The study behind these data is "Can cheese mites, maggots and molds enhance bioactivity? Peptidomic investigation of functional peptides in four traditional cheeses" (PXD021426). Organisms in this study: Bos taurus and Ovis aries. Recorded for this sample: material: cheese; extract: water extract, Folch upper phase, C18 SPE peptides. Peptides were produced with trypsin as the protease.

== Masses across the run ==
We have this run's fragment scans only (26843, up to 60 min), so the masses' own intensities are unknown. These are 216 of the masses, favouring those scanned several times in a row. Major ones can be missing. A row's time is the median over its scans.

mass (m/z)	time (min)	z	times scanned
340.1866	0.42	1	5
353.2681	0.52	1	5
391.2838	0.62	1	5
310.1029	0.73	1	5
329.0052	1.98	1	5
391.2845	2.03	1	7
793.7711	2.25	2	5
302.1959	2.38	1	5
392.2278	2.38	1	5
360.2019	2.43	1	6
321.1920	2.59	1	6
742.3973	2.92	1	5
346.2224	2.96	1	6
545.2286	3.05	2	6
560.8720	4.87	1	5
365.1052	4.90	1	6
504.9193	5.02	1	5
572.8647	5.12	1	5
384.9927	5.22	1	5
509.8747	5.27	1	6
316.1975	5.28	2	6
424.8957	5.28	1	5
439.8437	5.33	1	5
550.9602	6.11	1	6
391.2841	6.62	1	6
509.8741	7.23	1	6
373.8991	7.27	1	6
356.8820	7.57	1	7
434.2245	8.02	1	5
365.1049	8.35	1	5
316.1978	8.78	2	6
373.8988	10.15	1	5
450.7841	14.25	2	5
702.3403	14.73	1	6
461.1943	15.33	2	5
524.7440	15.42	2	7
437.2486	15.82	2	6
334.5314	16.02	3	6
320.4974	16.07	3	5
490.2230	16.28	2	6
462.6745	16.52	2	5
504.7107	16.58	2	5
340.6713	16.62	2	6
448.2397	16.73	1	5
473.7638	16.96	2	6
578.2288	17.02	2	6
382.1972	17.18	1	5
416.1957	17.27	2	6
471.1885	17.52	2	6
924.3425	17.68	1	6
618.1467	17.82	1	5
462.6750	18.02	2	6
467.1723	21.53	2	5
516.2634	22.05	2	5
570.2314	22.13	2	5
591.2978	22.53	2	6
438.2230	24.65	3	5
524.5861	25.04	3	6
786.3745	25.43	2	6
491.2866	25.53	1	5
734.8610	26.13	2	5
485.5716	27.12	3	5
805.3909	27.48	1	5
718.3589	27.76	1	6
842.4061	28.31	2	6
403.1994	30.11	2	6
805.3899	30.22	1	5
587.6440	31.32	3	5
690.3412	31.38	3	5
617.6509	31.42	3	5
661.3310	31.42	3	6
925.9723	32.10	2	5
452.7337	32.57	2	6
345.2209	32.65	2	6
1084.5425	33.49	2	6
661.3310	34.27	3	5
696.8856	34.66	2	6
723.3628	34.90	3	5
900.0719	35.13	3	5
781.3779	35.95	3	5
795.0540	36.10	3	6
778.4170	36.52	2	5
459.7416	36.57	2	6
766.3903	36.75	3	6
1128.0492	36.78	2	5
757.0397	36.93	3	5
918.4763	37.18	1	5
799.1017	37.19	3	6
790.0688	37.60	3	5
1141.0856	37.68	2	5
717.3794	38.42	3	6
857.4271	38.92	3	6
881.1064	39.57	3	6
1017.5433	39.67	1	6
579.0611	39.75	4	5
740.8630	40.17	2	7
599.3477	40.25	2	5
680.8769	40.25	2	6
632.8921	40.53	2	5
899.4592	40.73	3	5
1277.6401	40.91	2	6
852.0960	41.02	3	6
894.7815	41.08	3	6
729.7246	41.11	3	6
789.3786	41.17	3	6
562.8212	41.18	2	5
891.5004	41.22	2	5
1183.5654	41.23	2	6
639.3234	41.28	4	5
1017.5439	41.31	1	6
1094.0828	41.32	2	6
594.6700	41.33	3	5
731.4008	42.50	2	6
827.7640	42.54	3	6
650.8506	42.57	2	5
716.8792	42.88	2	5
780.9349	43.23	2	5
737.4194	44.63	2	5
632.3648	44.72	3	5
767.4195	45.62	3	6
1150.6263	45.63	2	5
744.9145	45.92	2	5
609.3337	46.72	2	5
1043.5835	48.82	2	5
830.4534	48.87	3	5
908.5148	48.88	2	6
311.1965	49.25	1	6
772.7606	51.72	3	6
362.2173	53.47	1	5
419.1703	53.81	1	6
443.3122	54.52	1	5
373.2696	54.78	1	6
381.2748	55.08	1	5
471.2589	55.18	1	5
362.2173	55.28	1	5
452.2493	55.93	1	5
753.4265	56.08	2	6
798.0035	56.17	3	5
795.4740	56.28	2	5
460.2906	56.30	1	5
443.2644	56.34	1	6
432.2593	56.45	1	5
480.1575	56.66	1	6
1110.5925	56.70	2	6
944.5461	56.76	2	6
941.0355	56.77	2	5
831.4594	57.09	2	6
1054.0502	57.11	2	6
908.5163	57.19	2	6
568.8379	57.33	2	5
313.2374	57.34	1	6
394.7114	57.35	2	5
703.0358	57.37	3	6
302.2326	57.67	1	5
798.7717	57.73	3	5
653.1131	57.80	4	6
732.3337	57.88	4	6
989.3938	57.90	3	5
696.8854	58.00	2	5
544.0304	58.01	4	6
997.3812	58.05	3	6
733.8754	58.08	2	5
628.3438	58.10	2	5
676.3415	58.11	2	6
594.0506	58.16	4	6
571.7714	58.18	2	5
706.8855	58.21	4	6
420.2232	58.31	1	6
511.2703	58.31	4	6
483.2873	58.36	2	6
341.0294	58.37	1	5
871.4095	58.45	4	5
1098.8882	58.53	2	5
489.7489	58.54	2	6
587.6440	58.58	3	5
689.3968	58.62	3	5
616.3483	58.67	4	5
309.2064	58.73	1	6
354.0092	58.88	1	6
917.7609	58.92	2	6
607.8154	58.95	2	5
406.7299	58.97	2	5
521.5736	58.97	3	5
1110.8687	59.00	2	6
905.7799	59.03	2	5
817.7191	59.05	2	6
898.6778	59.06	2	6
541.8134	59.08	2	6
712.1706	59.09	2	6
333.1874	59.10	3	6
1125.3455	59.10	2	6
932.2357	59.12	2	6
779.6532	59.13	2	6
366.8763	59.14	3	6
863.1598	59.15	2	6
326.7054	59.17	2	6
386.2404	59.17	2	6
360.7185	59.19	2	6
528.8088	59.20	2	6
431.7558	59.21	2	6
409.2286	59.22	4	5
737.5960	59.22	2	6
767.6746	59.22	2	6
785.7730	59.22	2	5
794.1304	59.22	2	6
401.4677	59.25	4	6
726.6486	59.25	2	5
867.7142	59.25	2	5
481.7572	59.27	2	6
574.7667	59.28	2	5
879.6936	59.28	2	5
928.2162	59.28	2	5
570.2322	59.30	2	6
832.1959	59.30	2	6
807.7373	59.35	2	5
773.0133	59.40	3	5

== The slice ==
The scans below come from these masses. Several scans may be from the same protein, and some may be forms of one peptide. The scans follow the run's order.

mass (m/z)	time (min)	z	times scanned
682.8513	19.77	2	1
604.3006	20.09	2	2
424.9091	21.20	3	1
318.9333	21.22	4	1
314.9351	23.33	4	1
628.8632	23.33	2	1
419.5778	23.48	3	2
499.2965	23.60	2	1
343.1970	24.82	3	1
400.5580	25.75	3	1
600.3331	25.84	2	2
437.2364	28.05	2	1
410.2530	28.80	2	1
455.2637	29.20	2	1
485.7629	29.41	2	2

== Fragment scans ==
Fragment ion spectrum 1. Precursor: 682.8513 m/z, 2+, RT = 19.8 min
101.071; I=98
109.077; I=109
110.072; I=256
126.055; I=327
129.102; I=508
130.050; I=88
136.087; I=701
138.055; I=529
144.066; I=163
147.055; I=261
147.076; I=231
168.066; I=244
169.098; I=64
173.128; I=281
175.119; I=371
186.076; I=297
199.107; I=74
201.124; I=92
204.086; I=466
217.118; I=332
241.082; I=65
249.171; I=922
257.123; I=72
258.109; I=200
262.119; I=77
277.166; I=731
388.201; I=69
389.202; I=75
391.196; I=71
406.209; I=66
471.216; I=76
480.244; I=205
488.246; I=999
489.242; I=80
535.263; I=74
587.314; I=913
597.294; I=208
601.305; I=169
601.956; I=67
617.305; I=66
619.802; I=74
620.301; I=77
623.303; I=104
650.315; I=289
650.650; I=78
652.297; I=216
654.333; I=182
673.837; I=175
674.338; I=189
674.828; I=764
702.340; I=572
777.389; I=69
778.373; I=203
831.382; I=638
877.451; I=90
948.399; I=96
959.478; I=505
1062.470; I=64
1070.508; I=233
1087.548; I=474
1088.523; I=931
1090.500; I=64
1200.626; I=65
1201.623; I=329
Peptide: YIQKEDVPSER via the M+1 peak (95%)
From: Alpha-S1-casein (CSN1S1, P04653, Ovis aries)
Labelled peaks: 101.071: imm(Q), 175.119: y1, 391.196: y3, 471.216: y4-NH3, 480.244: y8²⁺, 488.246: y4, 535.263: y9-H2O²⁺, 587.314: y5, 673.837: p-NH3²⁺, 674.338: p-NH3²⁺ 13C, 702.340: y6, 777.389: b6, 831.382: y7, 959.478: y8, 1070.508: y9-NH3, 1087.548: y9, 1200.626: y10, 1201.623: y10 13C

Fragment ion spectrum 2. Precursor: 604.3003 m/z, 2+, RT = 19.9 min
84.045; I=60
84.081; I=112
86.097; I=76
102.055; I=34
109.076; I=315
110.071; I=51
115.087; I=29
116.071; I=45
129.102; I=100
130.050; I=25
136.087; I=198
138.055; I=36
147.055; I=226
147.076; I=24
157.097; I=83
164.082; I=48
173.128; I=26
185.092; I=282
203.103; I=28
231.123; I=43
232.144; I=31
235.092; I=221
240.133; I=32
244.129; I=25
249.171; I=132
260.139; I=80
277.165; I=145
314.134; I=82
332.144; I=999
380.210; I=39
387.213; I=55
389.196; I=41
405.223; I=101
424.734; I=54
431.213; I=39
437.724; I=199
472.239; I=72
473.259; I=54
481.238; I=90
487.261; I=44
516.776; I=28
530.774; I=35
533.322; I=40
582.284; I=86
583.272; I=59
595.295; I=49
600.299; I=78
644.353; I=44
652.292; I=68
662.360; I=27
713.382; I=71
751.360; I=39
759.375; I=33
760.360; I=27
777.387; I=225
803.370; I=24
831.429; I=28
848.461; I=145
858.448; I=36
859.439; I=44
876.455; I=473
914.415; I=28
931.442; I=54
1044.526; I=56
Peptide: YIQKEDVPSE (90%)
From: Alpha-S1-casein (CSN1S1, P04653, Ovis aries)
Labelled peaks: 84.045: imm(E-H2O), 84.081: imm(K-NH3), 86.097: imm(L/I), 102.055: imm(E), 130.050: y1-H2O, 157.097: PS-CO internal, 185.092: PS internal, 235.092: y2, 314.134: y3-H2O, 332.144: y3, 389.196: b6²⁺, 405.223: b3, 431.213: y4, 487.261: b8²⁺, 530.774: b9²⁺, 533.322: b4, 595.295: p-H2O²⁺, 644.353: b5-H2O, 662.360: b5, 759.375: b6-H2O, 760.360: b6-NH3, 777.387: b6, 803.370: y7, 848.461: a7, 858.448: b7-H2O, 859.439: b7-NH3, 876.455: b7, 914.415: y8-NH3, 931.442: y8, 1044.526: y9

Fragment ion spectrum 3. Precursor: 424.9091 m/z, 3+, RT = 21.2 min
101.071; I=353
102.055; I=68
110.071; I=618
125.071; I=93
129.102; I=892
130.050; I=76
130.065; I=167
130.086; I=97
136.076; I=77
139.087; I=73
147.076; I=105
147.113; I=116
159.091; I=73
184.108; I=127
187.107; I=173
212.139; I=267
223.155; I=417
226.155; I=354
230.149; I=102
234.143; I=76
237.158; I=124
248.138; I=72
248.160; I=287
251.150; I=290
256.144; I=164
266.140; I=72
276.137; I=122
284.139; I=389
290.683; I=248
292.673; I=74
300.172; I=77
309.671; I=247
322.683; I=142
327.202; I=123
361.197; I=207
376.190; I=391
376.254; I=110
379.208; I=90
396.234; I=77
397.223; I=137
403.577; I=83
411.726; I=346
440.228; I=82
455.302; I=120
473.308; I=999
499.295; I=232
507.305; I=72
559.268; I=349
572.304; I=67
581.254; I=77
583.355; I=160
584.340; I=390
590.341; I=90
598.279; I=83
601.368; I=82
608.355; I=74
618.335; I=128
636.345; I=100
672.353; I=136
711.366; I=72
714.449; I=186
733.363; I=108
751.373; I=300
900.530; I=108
Peptide: M(+15.99)KPWIQPKTK (99%)
From: Alpha-S2-casein (CSN1S2, P02663)
Labelled peaks: 101.071: imm(Q), 129.102: y1-H2O, 130.086: y1-NH3, 147.113: y1, 159.091: imm(W), 212.139: b2-CH4SO, 230.149: y2-H2O, 237.158: y4²⁺, 248.160: y2, 276.137: b2, 292.673: y5-NH3²⁺, 327.202: PKT internal, 376.254: y3, 397.223: PWI internal, 403.577: p-CH4SO³⁺, 440.228: b7-H2O²⁺, 473.308: y4, 499.295: y8²⁺, 559.268: b4, 583.355: y5-H2O, 584.340: y5-NH3, 601.368: y5, 608.355: b5-CH4SO, 672.353: b5, 714.449: y6, 900.530: y7

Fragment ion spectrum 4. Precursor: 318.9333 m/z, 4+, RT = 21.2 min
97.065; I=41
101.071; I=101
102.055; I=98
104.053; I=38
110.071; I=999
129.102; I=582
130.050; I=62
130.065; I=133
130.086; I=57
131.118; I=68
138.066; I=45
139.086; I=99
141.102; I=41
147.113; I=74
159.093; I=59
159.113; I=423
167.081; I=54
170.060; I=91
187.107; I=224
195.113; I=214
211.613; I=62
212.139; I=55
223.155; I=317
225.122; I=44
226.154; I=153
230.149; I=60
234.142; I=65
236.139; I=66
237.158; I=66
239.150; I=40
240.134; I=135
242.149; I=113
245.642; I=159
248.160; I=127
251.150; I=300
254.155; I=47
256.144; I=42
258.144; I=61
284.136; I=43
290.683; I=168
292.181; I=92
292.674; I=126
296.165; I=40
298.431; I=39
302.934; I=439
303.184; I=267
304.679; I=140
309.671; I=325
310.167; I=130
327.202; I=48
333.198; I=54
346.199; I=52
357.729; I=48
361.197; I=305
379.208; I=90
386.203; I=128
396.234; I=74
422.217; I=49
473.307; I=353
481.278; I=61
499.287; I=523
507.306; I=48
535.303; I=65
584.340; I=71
The same neutral mass as scan 3, in a different charge state and at about the same time. The peaks in common include that scan's y1, y2, y4 and y4²⁺.
Peptide: M(+15.99)KPWIQPKTK (98%)
From: Alpha-S2-casein (CSN1S2, P02663)
Labelled peaks: 101.071: imm(Q), 104.053: imm(M), 129.102: y1-H2O, 130.086: y1-NH3, 147.113: y1, 159.093: imm(W), 212.139: b2-CH4SO, 230.149: y2-H2O, 237.158: y4²⁺, 248.160: y2, 292.181: y5-H2O²⁺, 292.674: y5-NH3²⁺, 302.934: p-CH4SO⁴⁺, 303.184: p-CH4SO⁴⁺ 13C, 333.198: y8³⁺, 357.729: y6²⁺, 473.307: y4, 584.340: y5-NH3

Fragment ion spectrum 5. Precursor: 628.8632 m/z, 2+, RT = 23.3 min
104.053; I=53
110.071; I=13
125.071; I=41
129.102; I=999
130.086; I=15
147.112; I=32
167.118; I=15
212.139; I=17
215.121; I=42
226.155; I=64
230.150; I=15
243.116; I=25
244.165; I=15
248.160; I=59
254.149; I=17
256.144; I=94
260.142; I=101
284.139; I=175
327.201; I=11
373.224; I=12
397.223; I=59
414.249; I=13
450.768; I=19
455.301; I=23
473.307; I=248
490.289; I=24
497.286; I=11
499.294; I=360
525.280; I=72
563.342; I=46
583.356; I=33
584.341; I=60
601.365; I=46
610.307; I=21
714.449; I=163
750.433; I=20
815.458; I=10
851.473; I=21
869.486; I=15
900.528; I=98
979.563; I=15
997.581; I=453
Against scan 4, the neutral mass is about 15.99 Da lighter. Shared peaks include that scan's y1, y2 and y4.
Peptide: MKPWIQPKTK (99%)
From: Alpha-S2-casein (CSN1S2, P02663)
Labelled peaks: 104.053: imm(M), 129.102: y1-H2O, 130.086: y1-NH3, 147.112: y1, 226.155: KP internal, 230.150: y2-H2O, 243.116: b2-NH3, 248.160: y2, 256.144: PW-CO internal, 260.142: b2, 284.139: PW internal, 327.201: PKT internal, 397.223: PWI internal, 450.768: y7²⁺, 455.301: y4-H2O, 473.307: y4, 490.289: y8-H2O²⁺, 499.294: y8²⁺, 525.280: PWIQ internal, 563.342: y9²⁺, 583.356: y5-H2O, 584.341: y5-NH3, 601.365: y5, 714.449: y6, 750.433: PWIQPK internal, 900.528: y7, 979.563: y8-H2O, 997.581: y8

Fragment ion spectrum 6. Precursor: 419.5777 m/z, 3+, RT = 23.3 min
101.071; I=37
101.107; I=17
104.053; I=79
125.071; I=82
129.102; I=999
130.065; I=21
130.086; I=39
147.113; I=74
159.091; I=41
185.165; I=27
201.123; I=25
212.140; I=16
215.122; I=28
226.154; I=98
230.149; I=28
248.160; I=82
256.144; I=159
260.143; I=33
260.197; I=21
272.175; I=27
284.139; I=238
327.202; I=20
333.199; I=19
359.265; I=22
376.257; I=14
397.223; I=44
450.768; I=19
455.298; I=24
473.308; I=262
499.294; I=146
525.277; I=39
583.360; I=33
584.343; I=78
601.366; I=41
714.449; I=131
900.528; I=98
The same neutral mass as scan 5, in a different charge state and at about the same time. Shared peaks include that scan's y1, y2, y4, y5, y6, y7, y7²⁺ and y8²⁺.
Peptide: MKPWIQPKTK (99%)
From: Alpha-S2-casein (CSN1S2, P02663)
Labelled peaks: 101.071: imm(Q), 101.107: imm(K), 104.053: imm(M), 129.102: y1-H2O, 130.086: y1-NH3, 147.113: y1, 159.091: imm(W), 230.149: y2-H2O, 248.160: y2, 260.143: b2, 327.202: PKT internal, 333.199: y8³⁺, 376.257: y3, 397.223: PWI internal, 450.768: y7²⁺, 455.298: y4-H2O, 473.308: y4, 499.294: y8²⁺, 583.360: y5-H2O, 584.343: y5-NH3, 601.366: y5, 714.449: y6, 900.528: y7

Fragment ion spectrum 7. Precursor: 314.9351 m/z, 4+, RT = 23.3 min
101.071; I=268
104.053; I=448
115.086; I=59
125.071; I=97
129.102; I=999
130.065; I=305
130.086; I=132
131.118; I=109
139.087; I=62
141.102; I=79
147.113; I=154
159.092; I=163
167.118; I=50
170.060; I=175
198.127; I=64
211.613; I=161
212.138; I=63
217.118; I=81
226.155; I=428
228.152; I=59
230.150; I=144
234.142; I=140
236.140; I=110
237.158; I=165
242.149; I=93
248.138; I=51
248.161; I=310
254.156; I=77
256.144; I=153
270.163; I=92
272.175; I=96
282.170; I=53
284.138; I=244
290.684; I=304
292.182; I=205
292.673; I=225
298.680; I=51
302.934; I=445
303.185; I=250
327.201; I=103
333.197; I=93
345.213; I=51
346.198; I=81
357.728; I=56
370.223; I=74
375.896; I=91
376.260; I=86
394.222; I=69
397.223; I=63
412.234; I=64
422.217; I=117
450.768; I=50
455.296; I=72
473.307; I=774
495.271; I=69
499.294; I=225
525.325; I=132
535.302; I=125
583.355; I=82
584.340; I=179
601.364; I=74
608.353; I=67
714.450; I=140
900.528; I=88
The same neutral mass as scan 6, at another charge and at about the same time. Recurring here: that scan's y3, y4, y5, y6, y7, y7²⁺, y8²⁺ and y8³⁺.
Peptide: MKPWIQPKTK (99%)
From: Alpha-S2-casein (CSN1S2, P02663)
Labelled peaks: 101.071: imm(Q), 104.053: imm(M), 129.102: y1-H2O, 130.086: y1-NH3, 147.113: y1, 159.092: imm(W), 228.152: y4-H2O²⁺, 230.150: y2-H2O, 237.158: y4²⁺, 248.161: y2, 292.182: y5-H2O²⁺, 292.673: y5-NH3²⁺, 327.201: PKT internal, 333.197: y8³⁺, 357.728: y6²⁺, 375.896: y9³⁺, 376.260: y3, 397.223: PWI internal, 412.234: KPW internal, 450.768: y7²⁺, 455.296: y4-H2O, 473.307: y4, 499.294: y8²⁺, 583.355: y5-H2O, 584.340: y5-NH3, 601.364: y5, 714.450: y6, 900.528: y7

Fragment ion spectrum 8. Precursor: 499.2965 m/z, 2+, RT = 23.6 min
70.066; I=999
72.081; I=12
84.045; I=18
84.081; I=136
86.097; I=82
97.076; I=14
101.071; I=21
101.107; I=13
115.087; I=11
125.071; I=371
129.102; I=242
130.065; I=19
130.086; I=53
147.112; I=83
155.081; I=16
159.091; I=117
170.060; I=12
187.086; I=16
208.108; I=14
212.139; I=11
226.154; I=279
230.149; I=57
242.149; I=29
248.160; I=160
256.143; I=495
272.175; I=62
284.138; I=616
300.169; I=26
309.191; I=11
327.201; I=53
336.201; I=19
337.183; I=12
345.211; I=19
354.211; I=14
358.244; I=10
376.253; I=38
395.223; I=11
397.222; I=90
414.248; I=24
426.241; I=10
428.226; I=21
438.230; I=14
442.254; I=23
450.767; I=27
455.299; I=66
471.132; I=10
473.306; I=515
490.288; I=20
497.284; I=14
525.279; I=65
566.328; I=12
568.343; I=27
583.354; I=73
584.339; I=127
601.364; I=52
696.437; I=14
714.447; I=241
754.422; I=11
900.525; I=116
Compared with scan 6, the neutral mass is about 259.13 Da lighter. Recurring here: scan 6's y1, y2, y3, y4, y5, y6, y7 and y7²⁺.
Peptide: PWIQPKTK (99%)
From: Alpha-S2-casein (CSN1S2, P02663)
Labelled peaks: 70.066: imm(P), 84.045: imm(Q-NH3), 84.081: imm(K-NH3), 86.097: imm(L/I), 101.071: imm(Q), 101.107: imm(K), 129.102: y1-H2O, 130.086: y1-NH3, 147.112: y1, 159.091: imm(W), 226.154: PK internal, 230.149: y2-H2O, 242.149: IQ internal, 248.160: y2, 256.143: a2, 272.175: WI-CO internal, 284.138: b2, 300.169: WI internal, 309.191: PKT-H2O internal, 327.201: PKT internal, 354.211: QPK internal, 358.244: y3-H2O, 376.253: y3, 397.222: b3, 426.241: b7²⁺, 428.226: WIQ internal, 442.254: y7-NH3²⁺, 450.767: y7²⁺, 455.299: y4-H2O, 473.306: y4, 490.288: p-H2O²⁺, 497.284: a4, 525.279: b4, 583.354: y5-H2O, 584.339: y5-NH3, 601.364: y5, 696.437: y6-H2O, 714.447: y6, 900.525: y7

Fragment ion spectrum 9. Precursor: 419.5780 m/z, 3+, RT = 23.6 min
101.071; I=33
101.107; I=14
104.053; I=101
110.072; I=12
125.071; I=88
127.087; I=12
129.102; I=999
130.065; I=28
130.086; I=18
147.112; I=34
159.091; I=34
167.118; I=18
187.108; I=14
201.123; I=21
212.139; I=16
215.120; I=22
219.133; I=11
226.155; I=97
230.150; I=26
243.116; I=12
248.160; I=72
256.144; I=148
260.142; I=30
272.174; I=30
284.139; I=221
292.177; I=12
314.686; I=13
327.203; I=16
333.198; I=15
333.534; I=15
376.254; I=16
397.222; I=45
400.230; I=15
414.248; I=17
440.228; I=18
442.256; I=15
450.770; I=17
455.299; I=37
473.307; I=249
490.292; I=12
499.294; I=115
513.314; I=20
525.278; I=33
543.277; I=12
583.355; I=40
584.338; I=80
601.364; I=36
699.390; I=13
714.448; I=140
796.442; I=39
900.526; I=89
The same neutral mass as scan 5, in a different charge state and at about the same time. Shared peaks include scan 5's y1, y2, y4, y5, y6, y7, y7²⁺ and y8²⁺.
Peptide: MKPWIQPKTK (99%)
From: Alpha-S2-casein (CSN1S2, P02663)
Labelled peaks: 101.071: imm(Q), 101.107: imm(K), 104.053: imm(M), 129.102: y1-H2O, 130.086: y1-NH3, 147.112: y1, 159.091: imm(W), 230.150: y2-H2O, 243.116: b2-NH3, 248.160: y2, 260.142: b2, 327.203: PKT internal, 333.198: y8³⁺, 333.534: y8³⁺ 13C, 376.254: y3, 397.222: PWI internal, 442.256: y7-NH3²⁺, 450.770: y7²⁺, 455.299: y4-H2O, 473.307: y4, 490.292: y8-H2O²⁺, 499.294: y8²⁺, 525.278: PWIQ internal, 543.277: b4, 583.355: y5-H2O, 584.338: y5-NH3, 601.364: y5, 714.448: y6, 900.526: y7

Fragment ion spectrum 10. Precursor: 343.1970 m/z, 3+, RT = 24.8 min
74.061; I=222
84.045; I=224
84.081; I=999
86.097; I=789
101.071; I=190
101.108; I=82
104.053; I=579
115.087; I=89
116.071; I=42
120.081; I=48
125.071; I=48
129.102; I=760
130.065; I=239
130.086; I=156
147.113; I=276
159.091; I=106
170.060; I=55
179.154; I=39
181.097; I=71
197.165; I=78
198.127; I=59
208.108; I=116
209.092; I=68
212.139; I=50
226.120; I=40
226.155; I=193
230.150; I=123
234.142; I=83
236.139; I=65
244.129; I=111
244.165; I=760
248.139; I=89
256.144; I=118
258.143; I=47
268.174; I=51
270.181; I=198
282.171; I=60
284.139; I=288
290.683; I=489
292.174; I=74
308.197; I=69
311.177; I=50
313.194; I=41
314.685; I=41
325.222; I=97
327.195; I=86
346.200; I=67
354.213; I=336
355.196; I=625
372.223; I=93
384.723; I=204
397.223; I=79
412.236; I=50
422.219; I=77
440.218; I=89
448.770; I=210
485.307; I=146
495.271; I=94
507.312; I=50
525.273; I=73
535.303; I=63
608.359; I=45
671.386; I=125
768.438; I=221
Relative to scan 6, this peptide measures about 229.14 Da lighter. The peaks in common include scan 6's y1. Shifted by that mass, divided by the ion's charge: that scan's y4 to 244.165 (y2 here), y5 to 372.223 (y3 here), y6 to 485.307 (y4 here), y7 to 671.386 (y5 here), y8²⁺ to 384.723 (y6²⁺ here).
Peptide: MKPWIQPK (99%)
From: Alpha-S2-casein (CSN1S2, P02663)
Labelled peaks: 74.061: y1²⁺, 84.045: imm(Q-NH3), 84.081: imm(K-NH3), 86.097: imm(L/I), 101.071: imm(Q), 101.108: imm(K), 104.053: imm(M), 129.102: y1-H2O, 130.086: y1-NH3, 147.113: y1, 159.091: imm(W), 226.120: QP internal, 226.155: y2-H2O, 244.165: y2, 256.144: PW-CO internal, 284.139: PW internal, 354.213: y3-H2O, 355.196: y3-NH3, 372.223: y3, 384.723: y6²⁺, 397.223: PWI internal, 412.236: KPW internal, 448.770: y7²⁺, 485.307: y4, 671.386: y5, 768.438: y6

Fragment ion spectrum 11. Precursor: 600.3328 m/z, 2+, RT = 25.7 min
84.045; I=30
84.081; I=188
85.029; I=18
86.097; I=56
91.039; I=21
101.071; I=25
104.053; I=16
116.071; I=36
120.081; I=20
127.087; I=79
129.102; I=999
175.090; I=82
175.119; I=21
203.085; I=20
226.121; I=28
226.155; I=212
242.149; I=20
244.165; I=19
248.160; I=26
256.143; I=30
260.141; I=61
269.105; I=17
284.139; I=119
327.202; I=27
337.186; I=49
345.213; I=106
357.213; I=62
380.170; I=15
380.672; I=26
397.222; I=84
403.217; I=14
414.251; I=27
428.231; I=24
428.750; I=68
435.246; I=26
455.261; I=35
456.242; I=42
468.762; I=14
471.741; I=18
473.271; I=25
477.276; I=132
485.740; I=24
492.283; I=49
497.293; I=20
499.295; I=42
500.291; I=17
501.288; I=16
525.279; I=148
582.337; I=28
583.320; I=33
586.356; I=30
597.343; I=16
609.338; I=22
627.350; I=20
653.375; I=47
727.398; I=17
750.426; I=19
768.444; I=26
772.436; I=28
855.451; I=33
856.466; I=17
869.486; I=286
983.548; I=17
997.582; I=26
Peptide: AMKPWIQPKT (99%)
From: Alpha-S2-casein (CSN1S2, P02663)
Labelled peaks: 84.045: imm(Q-NH3), 84.081: imm(K-NH3), 86.097: imm(L/I), 101.071: imm(Q), 104.053: imm(M), 175.090: a2, 203.085: b2, 248.160: y2, 327.202: y3-H2O, 345.213: y3, 397.222: PWI internal, 428.231: b4, 435.246: y7²⁺, 455.261: y4-H2O, 456.242: y4-NH3, 473.271: y4, 499.295: y8²⁺, 525.279: PWIQ internal, 586.356: y5, 727.398: b6, 750.426: PWIQPK internal, 772.436: y6, 855.451: b7, 869.486: y7, 997.582: y8

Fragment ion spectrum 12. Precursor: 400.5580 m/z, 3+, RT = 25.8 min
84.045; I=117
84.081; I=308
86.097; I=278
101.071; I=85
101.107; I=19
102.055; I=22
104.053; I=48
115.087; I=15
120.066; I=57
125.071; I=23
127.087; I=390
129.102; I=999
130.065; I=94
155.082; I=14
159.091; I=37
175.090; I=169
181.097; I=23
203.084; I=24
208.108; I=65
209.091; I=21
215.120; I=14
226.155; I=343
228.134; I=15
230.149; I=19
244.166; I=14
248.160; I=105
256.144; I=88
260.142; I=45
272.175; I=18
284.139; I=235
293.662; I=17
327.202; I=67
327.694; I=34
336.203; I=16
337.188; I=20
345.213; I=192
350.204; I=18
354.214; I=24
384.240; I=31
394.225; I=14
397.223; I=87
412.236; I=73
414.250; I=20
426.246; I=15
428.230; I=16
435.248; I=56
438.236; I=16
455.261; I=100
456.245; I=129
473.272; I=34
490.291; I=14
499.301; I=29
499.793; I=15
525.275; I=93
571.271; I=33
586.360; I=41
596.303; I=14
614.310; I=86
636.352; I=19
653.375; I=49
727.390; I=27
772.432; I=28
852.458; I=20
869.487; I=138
Same neutral mass as scan 11, in a different charge state and at about the same time. Shared peaks include scan 11's y2, y3, y4, y5, y6, y7, y7²⁺ and y8²⁺.
Peptide: AMKPWIQPKT (99%)
From: Alpha-S2-casein (CSN1S2, P02663)
Labelled peaks: 84.045: imm(Q-NH3), 84.081: imm(K-NH3), 86.097: imm(L/I), 101.071: imm(Q), 101.107: imm(K), 102.055: y1-H2O, 104.053: imm(M), 120.066: y1, 159.091: imm(W), 175.090: a2, 203.084: b2, 228.134: y4-H2O²⁺, 230.149: y2-H2O, 248.160: y2, 327.202: y3-H2O, 345.213: y3, 354.214: QPK internal, 397.223: PWI internal, 412.236: KPW internal, 426.246: y7-H2O²⁺, 428.230: b4, 435.248: y7²⁺, 455.261: y4-H2O, 456.245: y4-NH3, 473.272: y4, 490.291: y8-H2O²⁺, 499.301: y8²⁺, 586.360: y5, 596.303: b5-H2O, 614.310: b5, 727.390: b6, 772.432: y6, 852.458: y7-NH3, 869.487: y7

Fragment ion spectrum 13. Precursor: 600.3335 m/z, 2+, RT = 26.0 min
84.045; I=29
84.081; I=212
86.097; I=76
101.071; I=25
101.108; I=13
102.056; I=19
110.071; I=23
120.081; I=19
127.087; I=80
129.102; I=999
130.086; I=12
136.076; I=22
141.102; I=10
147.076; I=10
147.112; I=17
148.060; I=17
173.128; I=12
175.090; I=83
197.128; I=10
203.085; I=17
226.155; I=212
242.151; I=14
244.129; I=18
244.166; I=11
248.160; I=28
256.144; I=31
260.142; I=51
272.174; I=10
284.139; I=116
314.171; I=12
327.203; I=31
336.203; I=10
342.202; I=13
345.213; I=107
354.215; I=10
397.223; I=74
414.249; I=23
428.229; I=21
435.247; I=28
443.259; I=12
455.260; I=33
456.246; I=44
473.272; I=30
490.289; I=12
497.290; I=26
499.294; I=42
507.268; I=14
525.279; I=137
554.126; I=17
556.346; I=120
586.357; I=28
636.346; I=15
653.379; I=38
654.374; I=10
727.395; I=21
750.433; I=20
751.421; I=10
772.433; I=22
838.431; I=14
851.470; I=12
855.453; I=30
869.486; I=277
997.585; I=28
Same neutral mass as scan 12, in a different charge state and at about the same time. The peaks in common include that scan's y2, y3, y4, y5, y6, y7, y7²⁺ and y8²⁺.
Peptide: AMKPWIQPKT (99%)
From: Alpha-S2-casein (CSN1S2, P02663)
Labelled peaks: 84.045: imm(Q-NH3), 84.081: imm(K-NH3), 86.097: imm(L/I), 101.071: imm(Q), 101.108: imm(K), 102.056: y1-H2O, 175.090: a2, 203.085: b2, 248.160: y2, 327.203: y3-H2O, 345.213: y3, 354.215: QPK internal, 397.223: PWI internal, 428.229: b4, 435.247: y7²⁺, 455.260: y4-H2O, 456.246: y4-NH3, 473.272: y4, 490.289: y8-H2O²⁺, 499.294: y8²⁺, 525.279: PWIQ internal, 586.357: y5, 727.395: b6, 750.433: PWIQPK internal, 772.433: y6, 838.431: b7-NH3, 851.470: y7-H2O, 855.453: b7, 869.486: y7, 997.585: y8

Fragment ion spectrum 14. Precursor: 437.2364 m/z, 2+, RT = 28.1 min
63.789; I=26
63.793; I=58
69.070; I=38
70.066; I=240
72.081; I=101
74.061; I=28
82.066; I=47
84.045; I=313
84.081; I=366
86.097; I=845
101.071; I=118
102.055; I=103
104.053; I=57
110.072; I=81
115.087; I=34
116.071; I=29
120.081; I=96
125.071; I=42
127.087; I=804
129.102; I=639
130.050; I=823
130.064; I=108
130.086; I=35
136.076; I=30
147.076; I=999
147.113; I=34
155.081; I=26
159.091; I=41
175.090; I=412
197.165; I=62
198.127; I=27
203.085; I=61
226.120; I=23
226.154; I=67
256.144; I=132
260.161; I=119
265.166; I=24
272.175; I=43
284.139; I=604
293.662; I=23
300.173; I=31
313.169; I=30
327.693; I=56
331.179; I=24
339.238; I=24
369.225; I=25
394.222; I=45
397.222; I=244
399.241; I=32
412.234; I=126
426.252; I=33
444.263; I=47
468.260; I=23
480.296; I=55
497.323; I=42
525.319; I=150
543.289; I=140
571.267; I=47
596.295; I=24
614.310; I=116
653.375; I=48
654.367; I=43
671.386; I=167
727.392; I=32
Against scan 11, the neutral mass is about 326.19 Da lighter. Shared peaks include that scan's b2 and b6. Moved by the same mass: scan 11's y4 to 147.076 (y1 here), y5 to 260.161 (y2 here), y7 to 543.289 (y4 here), y8 to 671.386 (y5 here).
Peptide: AMKPWIQ (70%)
From: Alpha-S2-casein (CSN1S2, P02663), if the peptide is right
Labelled peaks: 70.066: imm(P), 84.045: imm(Q-NH3), 84.081: imm(K-NH3), 86.097: imm(L/I), 101.071: imm(Q), 104.053: imm(M), 130.050: y1-NH3, 147.076: y1, 159.091: imm(W), 175.090: a2, 203.085: b2, 226.154: KP internal, 256.144: PW-CO internal, 260.161: y2, 272.175: WI-CO internal, 284.139: PW internal, 300.173: WI internal, 313.169: b3-H2O, 331.179: b3, 397.222: PWI internal, 412.234: KPW internal, 525.319: KPWI internal, 543.289: y4, 596.295: b5-H2O, 614.310: b5, 671.386: y5, 727.392: b6

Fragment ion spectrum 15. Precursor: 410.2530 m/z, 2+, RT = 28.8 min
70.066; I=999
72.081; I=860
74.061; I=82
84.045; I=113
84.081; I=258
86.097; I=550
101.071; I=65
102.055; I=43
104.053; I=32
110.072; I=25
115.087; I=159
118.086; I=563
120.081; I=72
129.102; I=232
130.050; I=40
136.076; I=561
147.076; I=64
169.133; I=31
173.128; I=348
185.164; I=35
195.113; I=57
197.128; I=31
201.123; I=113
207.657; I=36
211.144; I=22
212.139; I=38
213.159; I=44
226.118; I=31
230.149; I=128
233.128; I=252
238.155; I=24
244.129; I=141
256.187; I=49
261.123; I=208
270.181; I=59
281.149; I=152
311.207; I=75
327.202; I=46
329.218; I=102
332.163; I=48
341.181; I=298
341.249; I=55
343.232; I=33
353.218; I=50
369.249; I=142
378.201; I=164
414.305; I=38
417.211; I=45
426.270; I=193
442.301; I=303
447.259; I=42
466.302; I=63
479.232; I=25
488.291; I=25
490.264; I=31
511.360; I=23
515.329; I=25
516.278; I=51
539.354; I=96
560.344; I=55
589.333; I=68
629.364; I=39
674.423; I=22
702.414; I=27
Peptide: TKVIPYV (95%)
From: Alpha-S2-casein (CSN1S2, P02663)
Labelled peaks: 70.066: imm(P), 72.081: imm(V), 74.061: a1, 84.081: imm(K-NH3), 86.097: imm(L/I), 118.086: y1, 136.076: imm(Y), 185.164: VI-CO internal, 211.144: IP internal, 212.139: b2-H2O, 213.159: VI internal, 230.149: b2, 233.128: PY-CO internal, 261.123: PY internal, 270.181: b5²⁺, 281.149: y2, 311.207: b3-H2O, 329.218: b3, 378.201: y3, 414.305: a4, 442.301: b4, 511.360: a5, 539.354: b5, 674.423: a6, 702.414: b6

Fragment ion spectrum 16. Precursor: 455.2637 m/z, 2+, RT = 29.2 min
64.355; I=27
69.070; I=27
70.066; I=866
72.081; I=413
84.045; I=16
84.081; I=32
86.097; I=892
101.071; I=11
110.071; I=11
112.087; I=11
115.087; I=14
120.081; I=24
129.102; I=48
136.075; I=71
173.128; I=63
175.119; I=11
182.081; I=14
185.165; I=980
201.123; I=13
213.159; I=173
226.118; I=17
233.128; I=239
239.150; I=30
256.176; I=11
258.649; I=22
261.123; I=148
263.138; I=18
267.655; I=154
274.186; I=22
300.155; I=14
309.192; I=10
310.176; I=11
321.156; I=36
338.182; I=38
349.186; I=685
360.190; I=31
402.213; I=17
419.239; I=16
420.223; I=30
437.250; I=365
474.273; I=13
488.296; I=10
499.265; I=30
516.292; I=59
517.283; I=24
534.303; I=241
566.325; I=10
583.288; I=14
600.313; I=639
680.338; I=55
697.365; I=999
Peptide: VIPYVRY (99%)
From: Alpha-S2-casein (CSN1S2, P02663)
Labelled peaks: 70.066: imm(P), 72.081: imm(V), 86.097: imm(L/I), 112.087: imm(R-NH3), 136.075: imm(Y), 182.081: y1, 185.165: a2, 213.159: b2, 233.128: PY-CO internal, 256.176: VR internal, 261.123: PY internal, 263.138: YV internal, 321.156: y2-NH3, 338.182: y2, 349.186: y5²⁺, 360.190: PYV internal, 419.239: y3-H2O, 420.223: y3-NH3, 437.250: y3, 516.292: PYVR internal, 583.288: y4-NH3, 600.313: y4, 680.338: y5-NH3, 697.365: y5

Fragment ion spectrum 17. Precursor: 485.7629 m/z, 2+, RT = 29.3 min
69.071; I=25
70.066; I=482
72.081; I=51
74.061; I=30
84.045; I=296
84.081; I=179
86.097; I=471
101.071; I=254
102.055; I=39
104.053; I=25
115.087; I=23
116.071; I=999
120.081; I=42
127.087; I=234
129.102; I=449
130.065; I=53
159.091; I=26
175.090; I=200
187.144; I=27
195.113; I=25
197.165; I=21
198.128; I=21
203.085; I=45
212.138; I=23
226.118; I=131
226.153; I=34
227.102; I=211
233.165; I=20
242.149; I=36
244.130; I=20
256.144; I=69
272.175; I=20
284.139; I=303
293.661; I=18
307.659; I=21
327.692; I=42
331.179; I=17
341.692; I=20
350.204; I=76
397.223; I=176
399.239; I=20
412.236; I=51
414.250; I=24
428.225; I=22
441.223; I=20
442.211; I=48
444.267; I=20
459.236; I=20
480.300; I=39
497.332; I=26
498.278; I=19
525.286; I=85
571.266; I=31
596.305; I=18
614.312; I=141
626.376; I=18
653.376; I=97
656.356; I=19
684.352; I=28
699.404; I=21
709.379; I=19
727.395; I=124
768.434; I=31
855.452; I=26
Compared with scan 11, this peptide measures about 229.14 Da lighter. The peaks in common include scan 11's b2, b6 and b7. Shifted by that mass: that scan's y3 to 116.071 (y1 here), y4 to 244.130 (y2 here), y8 to 768.434 (y6 here).
Peptide: AMKPWIQP (98%)
From: Alpha-S2-casein (CSN1S2, P02663)
Labelled peaks: 70.066: imm(P), 84.045: imm(Q-NH3), 84.081: imm(K-NH3), 86.097: imm(L/I), 101.071: imm(Q), 104.053: imm(M), 116.071: y1, 159.091: imm(W), 175.090: a2, 203.085: b2, 226.118: y2-H2O, 226.153: KP internal, 227.102: y2-NH3, 242.149: IQ internal, 244.130: y2, 256.144: PW-CO internal, 284.139: PW internal, 307.659: b5²⁺, 331.179: b3, 397.223: PWI internal, 412.236: KPW internal, 596.305: b5-H2O, 614.312: b5, 699.404: a6, 709.379: b6-H2O, 727.395: b6, 768.434: y6, 855.452: b7

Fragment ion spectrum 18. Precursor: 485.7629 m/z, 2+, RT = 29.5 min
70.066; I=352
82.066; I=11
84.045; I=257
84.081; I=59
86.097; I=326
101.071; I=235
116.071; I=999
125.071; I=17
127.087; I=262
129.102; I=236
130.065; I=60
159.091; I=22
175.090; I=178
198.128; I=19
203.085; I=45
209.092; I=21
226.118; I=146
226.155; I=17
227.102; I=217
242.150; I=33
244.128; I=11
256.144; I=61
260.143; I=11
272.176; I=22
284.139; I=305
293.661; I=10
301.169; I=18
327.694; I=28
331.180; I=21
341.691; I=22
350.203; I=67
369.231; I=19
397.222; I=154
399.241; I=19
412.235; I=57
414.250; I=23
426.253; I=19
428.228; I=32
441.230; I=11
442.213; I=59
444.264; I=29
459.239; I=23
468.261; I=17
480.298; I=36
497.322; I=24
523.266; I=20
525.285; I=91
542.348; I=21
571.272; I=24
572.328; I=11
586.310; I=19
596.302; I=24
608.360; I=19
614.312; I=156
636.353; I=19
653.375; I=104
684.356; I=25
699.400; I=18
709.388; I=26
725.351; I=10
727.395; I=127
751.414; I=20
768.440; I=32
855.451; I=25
The same precursor as scan 17 and at about the same time. Shared peaks include scan 17's b2, b3, b5, b6, b7, y1, y2 and y6.
Peptide: AMKPWIQP (99%)
From: Alpha-S2-casein (CSN1S2, P02663)
Labelled peaks: 70.066: imm(P), 84.045: imm(Q-NH3), 84.081: imm(K-NH3), 86.097: imm(L/I), 101.071: imm(Q), 116.071: y1, 159.091: imm(W), 175.090: a2, 203.085: b2, 226.118: y2-H2O, 226.155: KP internal, 227.102: y2-NH3, 242.150: IQ internal, 244.128: y2, 256.144: PW-CO internal, 260.143: MK internal, 284.139: PW internal, 331.180: b3, 397.222: PWI internal, 412.235: KPW internal, 428.228: b4, 525.285: y4-H2O, 596.302: b5-H2O, 614.312: b5, 699.400: a6, 709.388: b6-H2O, 727.395: b6, 751.414: y6-NH3, 768.440: y6, 855.451: b7

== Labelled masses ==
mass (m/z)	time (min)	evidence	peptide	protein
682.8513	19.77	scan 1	YIQKEDVPSER via the M+1 peak	CSN1S1
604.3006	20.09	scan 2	YIQKEDVPSE	CSN1S1
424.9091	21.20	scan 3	M(+15.99)KPWIQPKTK	CSN1S2
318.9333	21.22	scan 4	M(+15.99)KPWIQPKTK	CSN1S2
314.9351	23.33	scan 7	MKPWIQPKTK	CSN1S2
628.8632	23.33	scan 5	MKPWIQPKTK	CSN1S2
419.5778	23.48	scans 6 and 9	MKPWIQPKTK	CSN1S2
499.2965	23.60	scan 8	PWIQPKTK	CSN1S2
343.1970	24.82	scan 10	MKPWIQPK	CSN1S2
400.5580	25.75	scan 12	AMKPWIQPKT	CSN1S2
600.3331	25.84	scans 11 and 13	AMKPWIQPKT	CSN1S2
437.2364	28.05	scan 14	AMKPWIQ (uncertain)	CSN1S2, if the peptide is right
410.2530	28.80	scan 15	TKVIPYV	CSN1S2
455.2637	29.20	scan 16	VIPYVRY	CSN1S2
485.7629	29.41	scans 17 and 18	AMKPWIQP	CSN1S2

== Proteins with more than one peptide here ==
- Scans 1 and 2: 2 peptides of Alpha-S1-casein (CSN1S1, P04653, Ovis aries). These scans cover residues 95-105 of its 214 residues.
- Scans 3, 4, 5, 6, 7, 8, 9, 10, 11, 12, 13, 15, 16, 17 and 18: 7 peptides of Alpha-S2-casein (CSN1S2, P02663). These scans cover residues 204-221 of its 222 residues. Scan 14 may belong here too.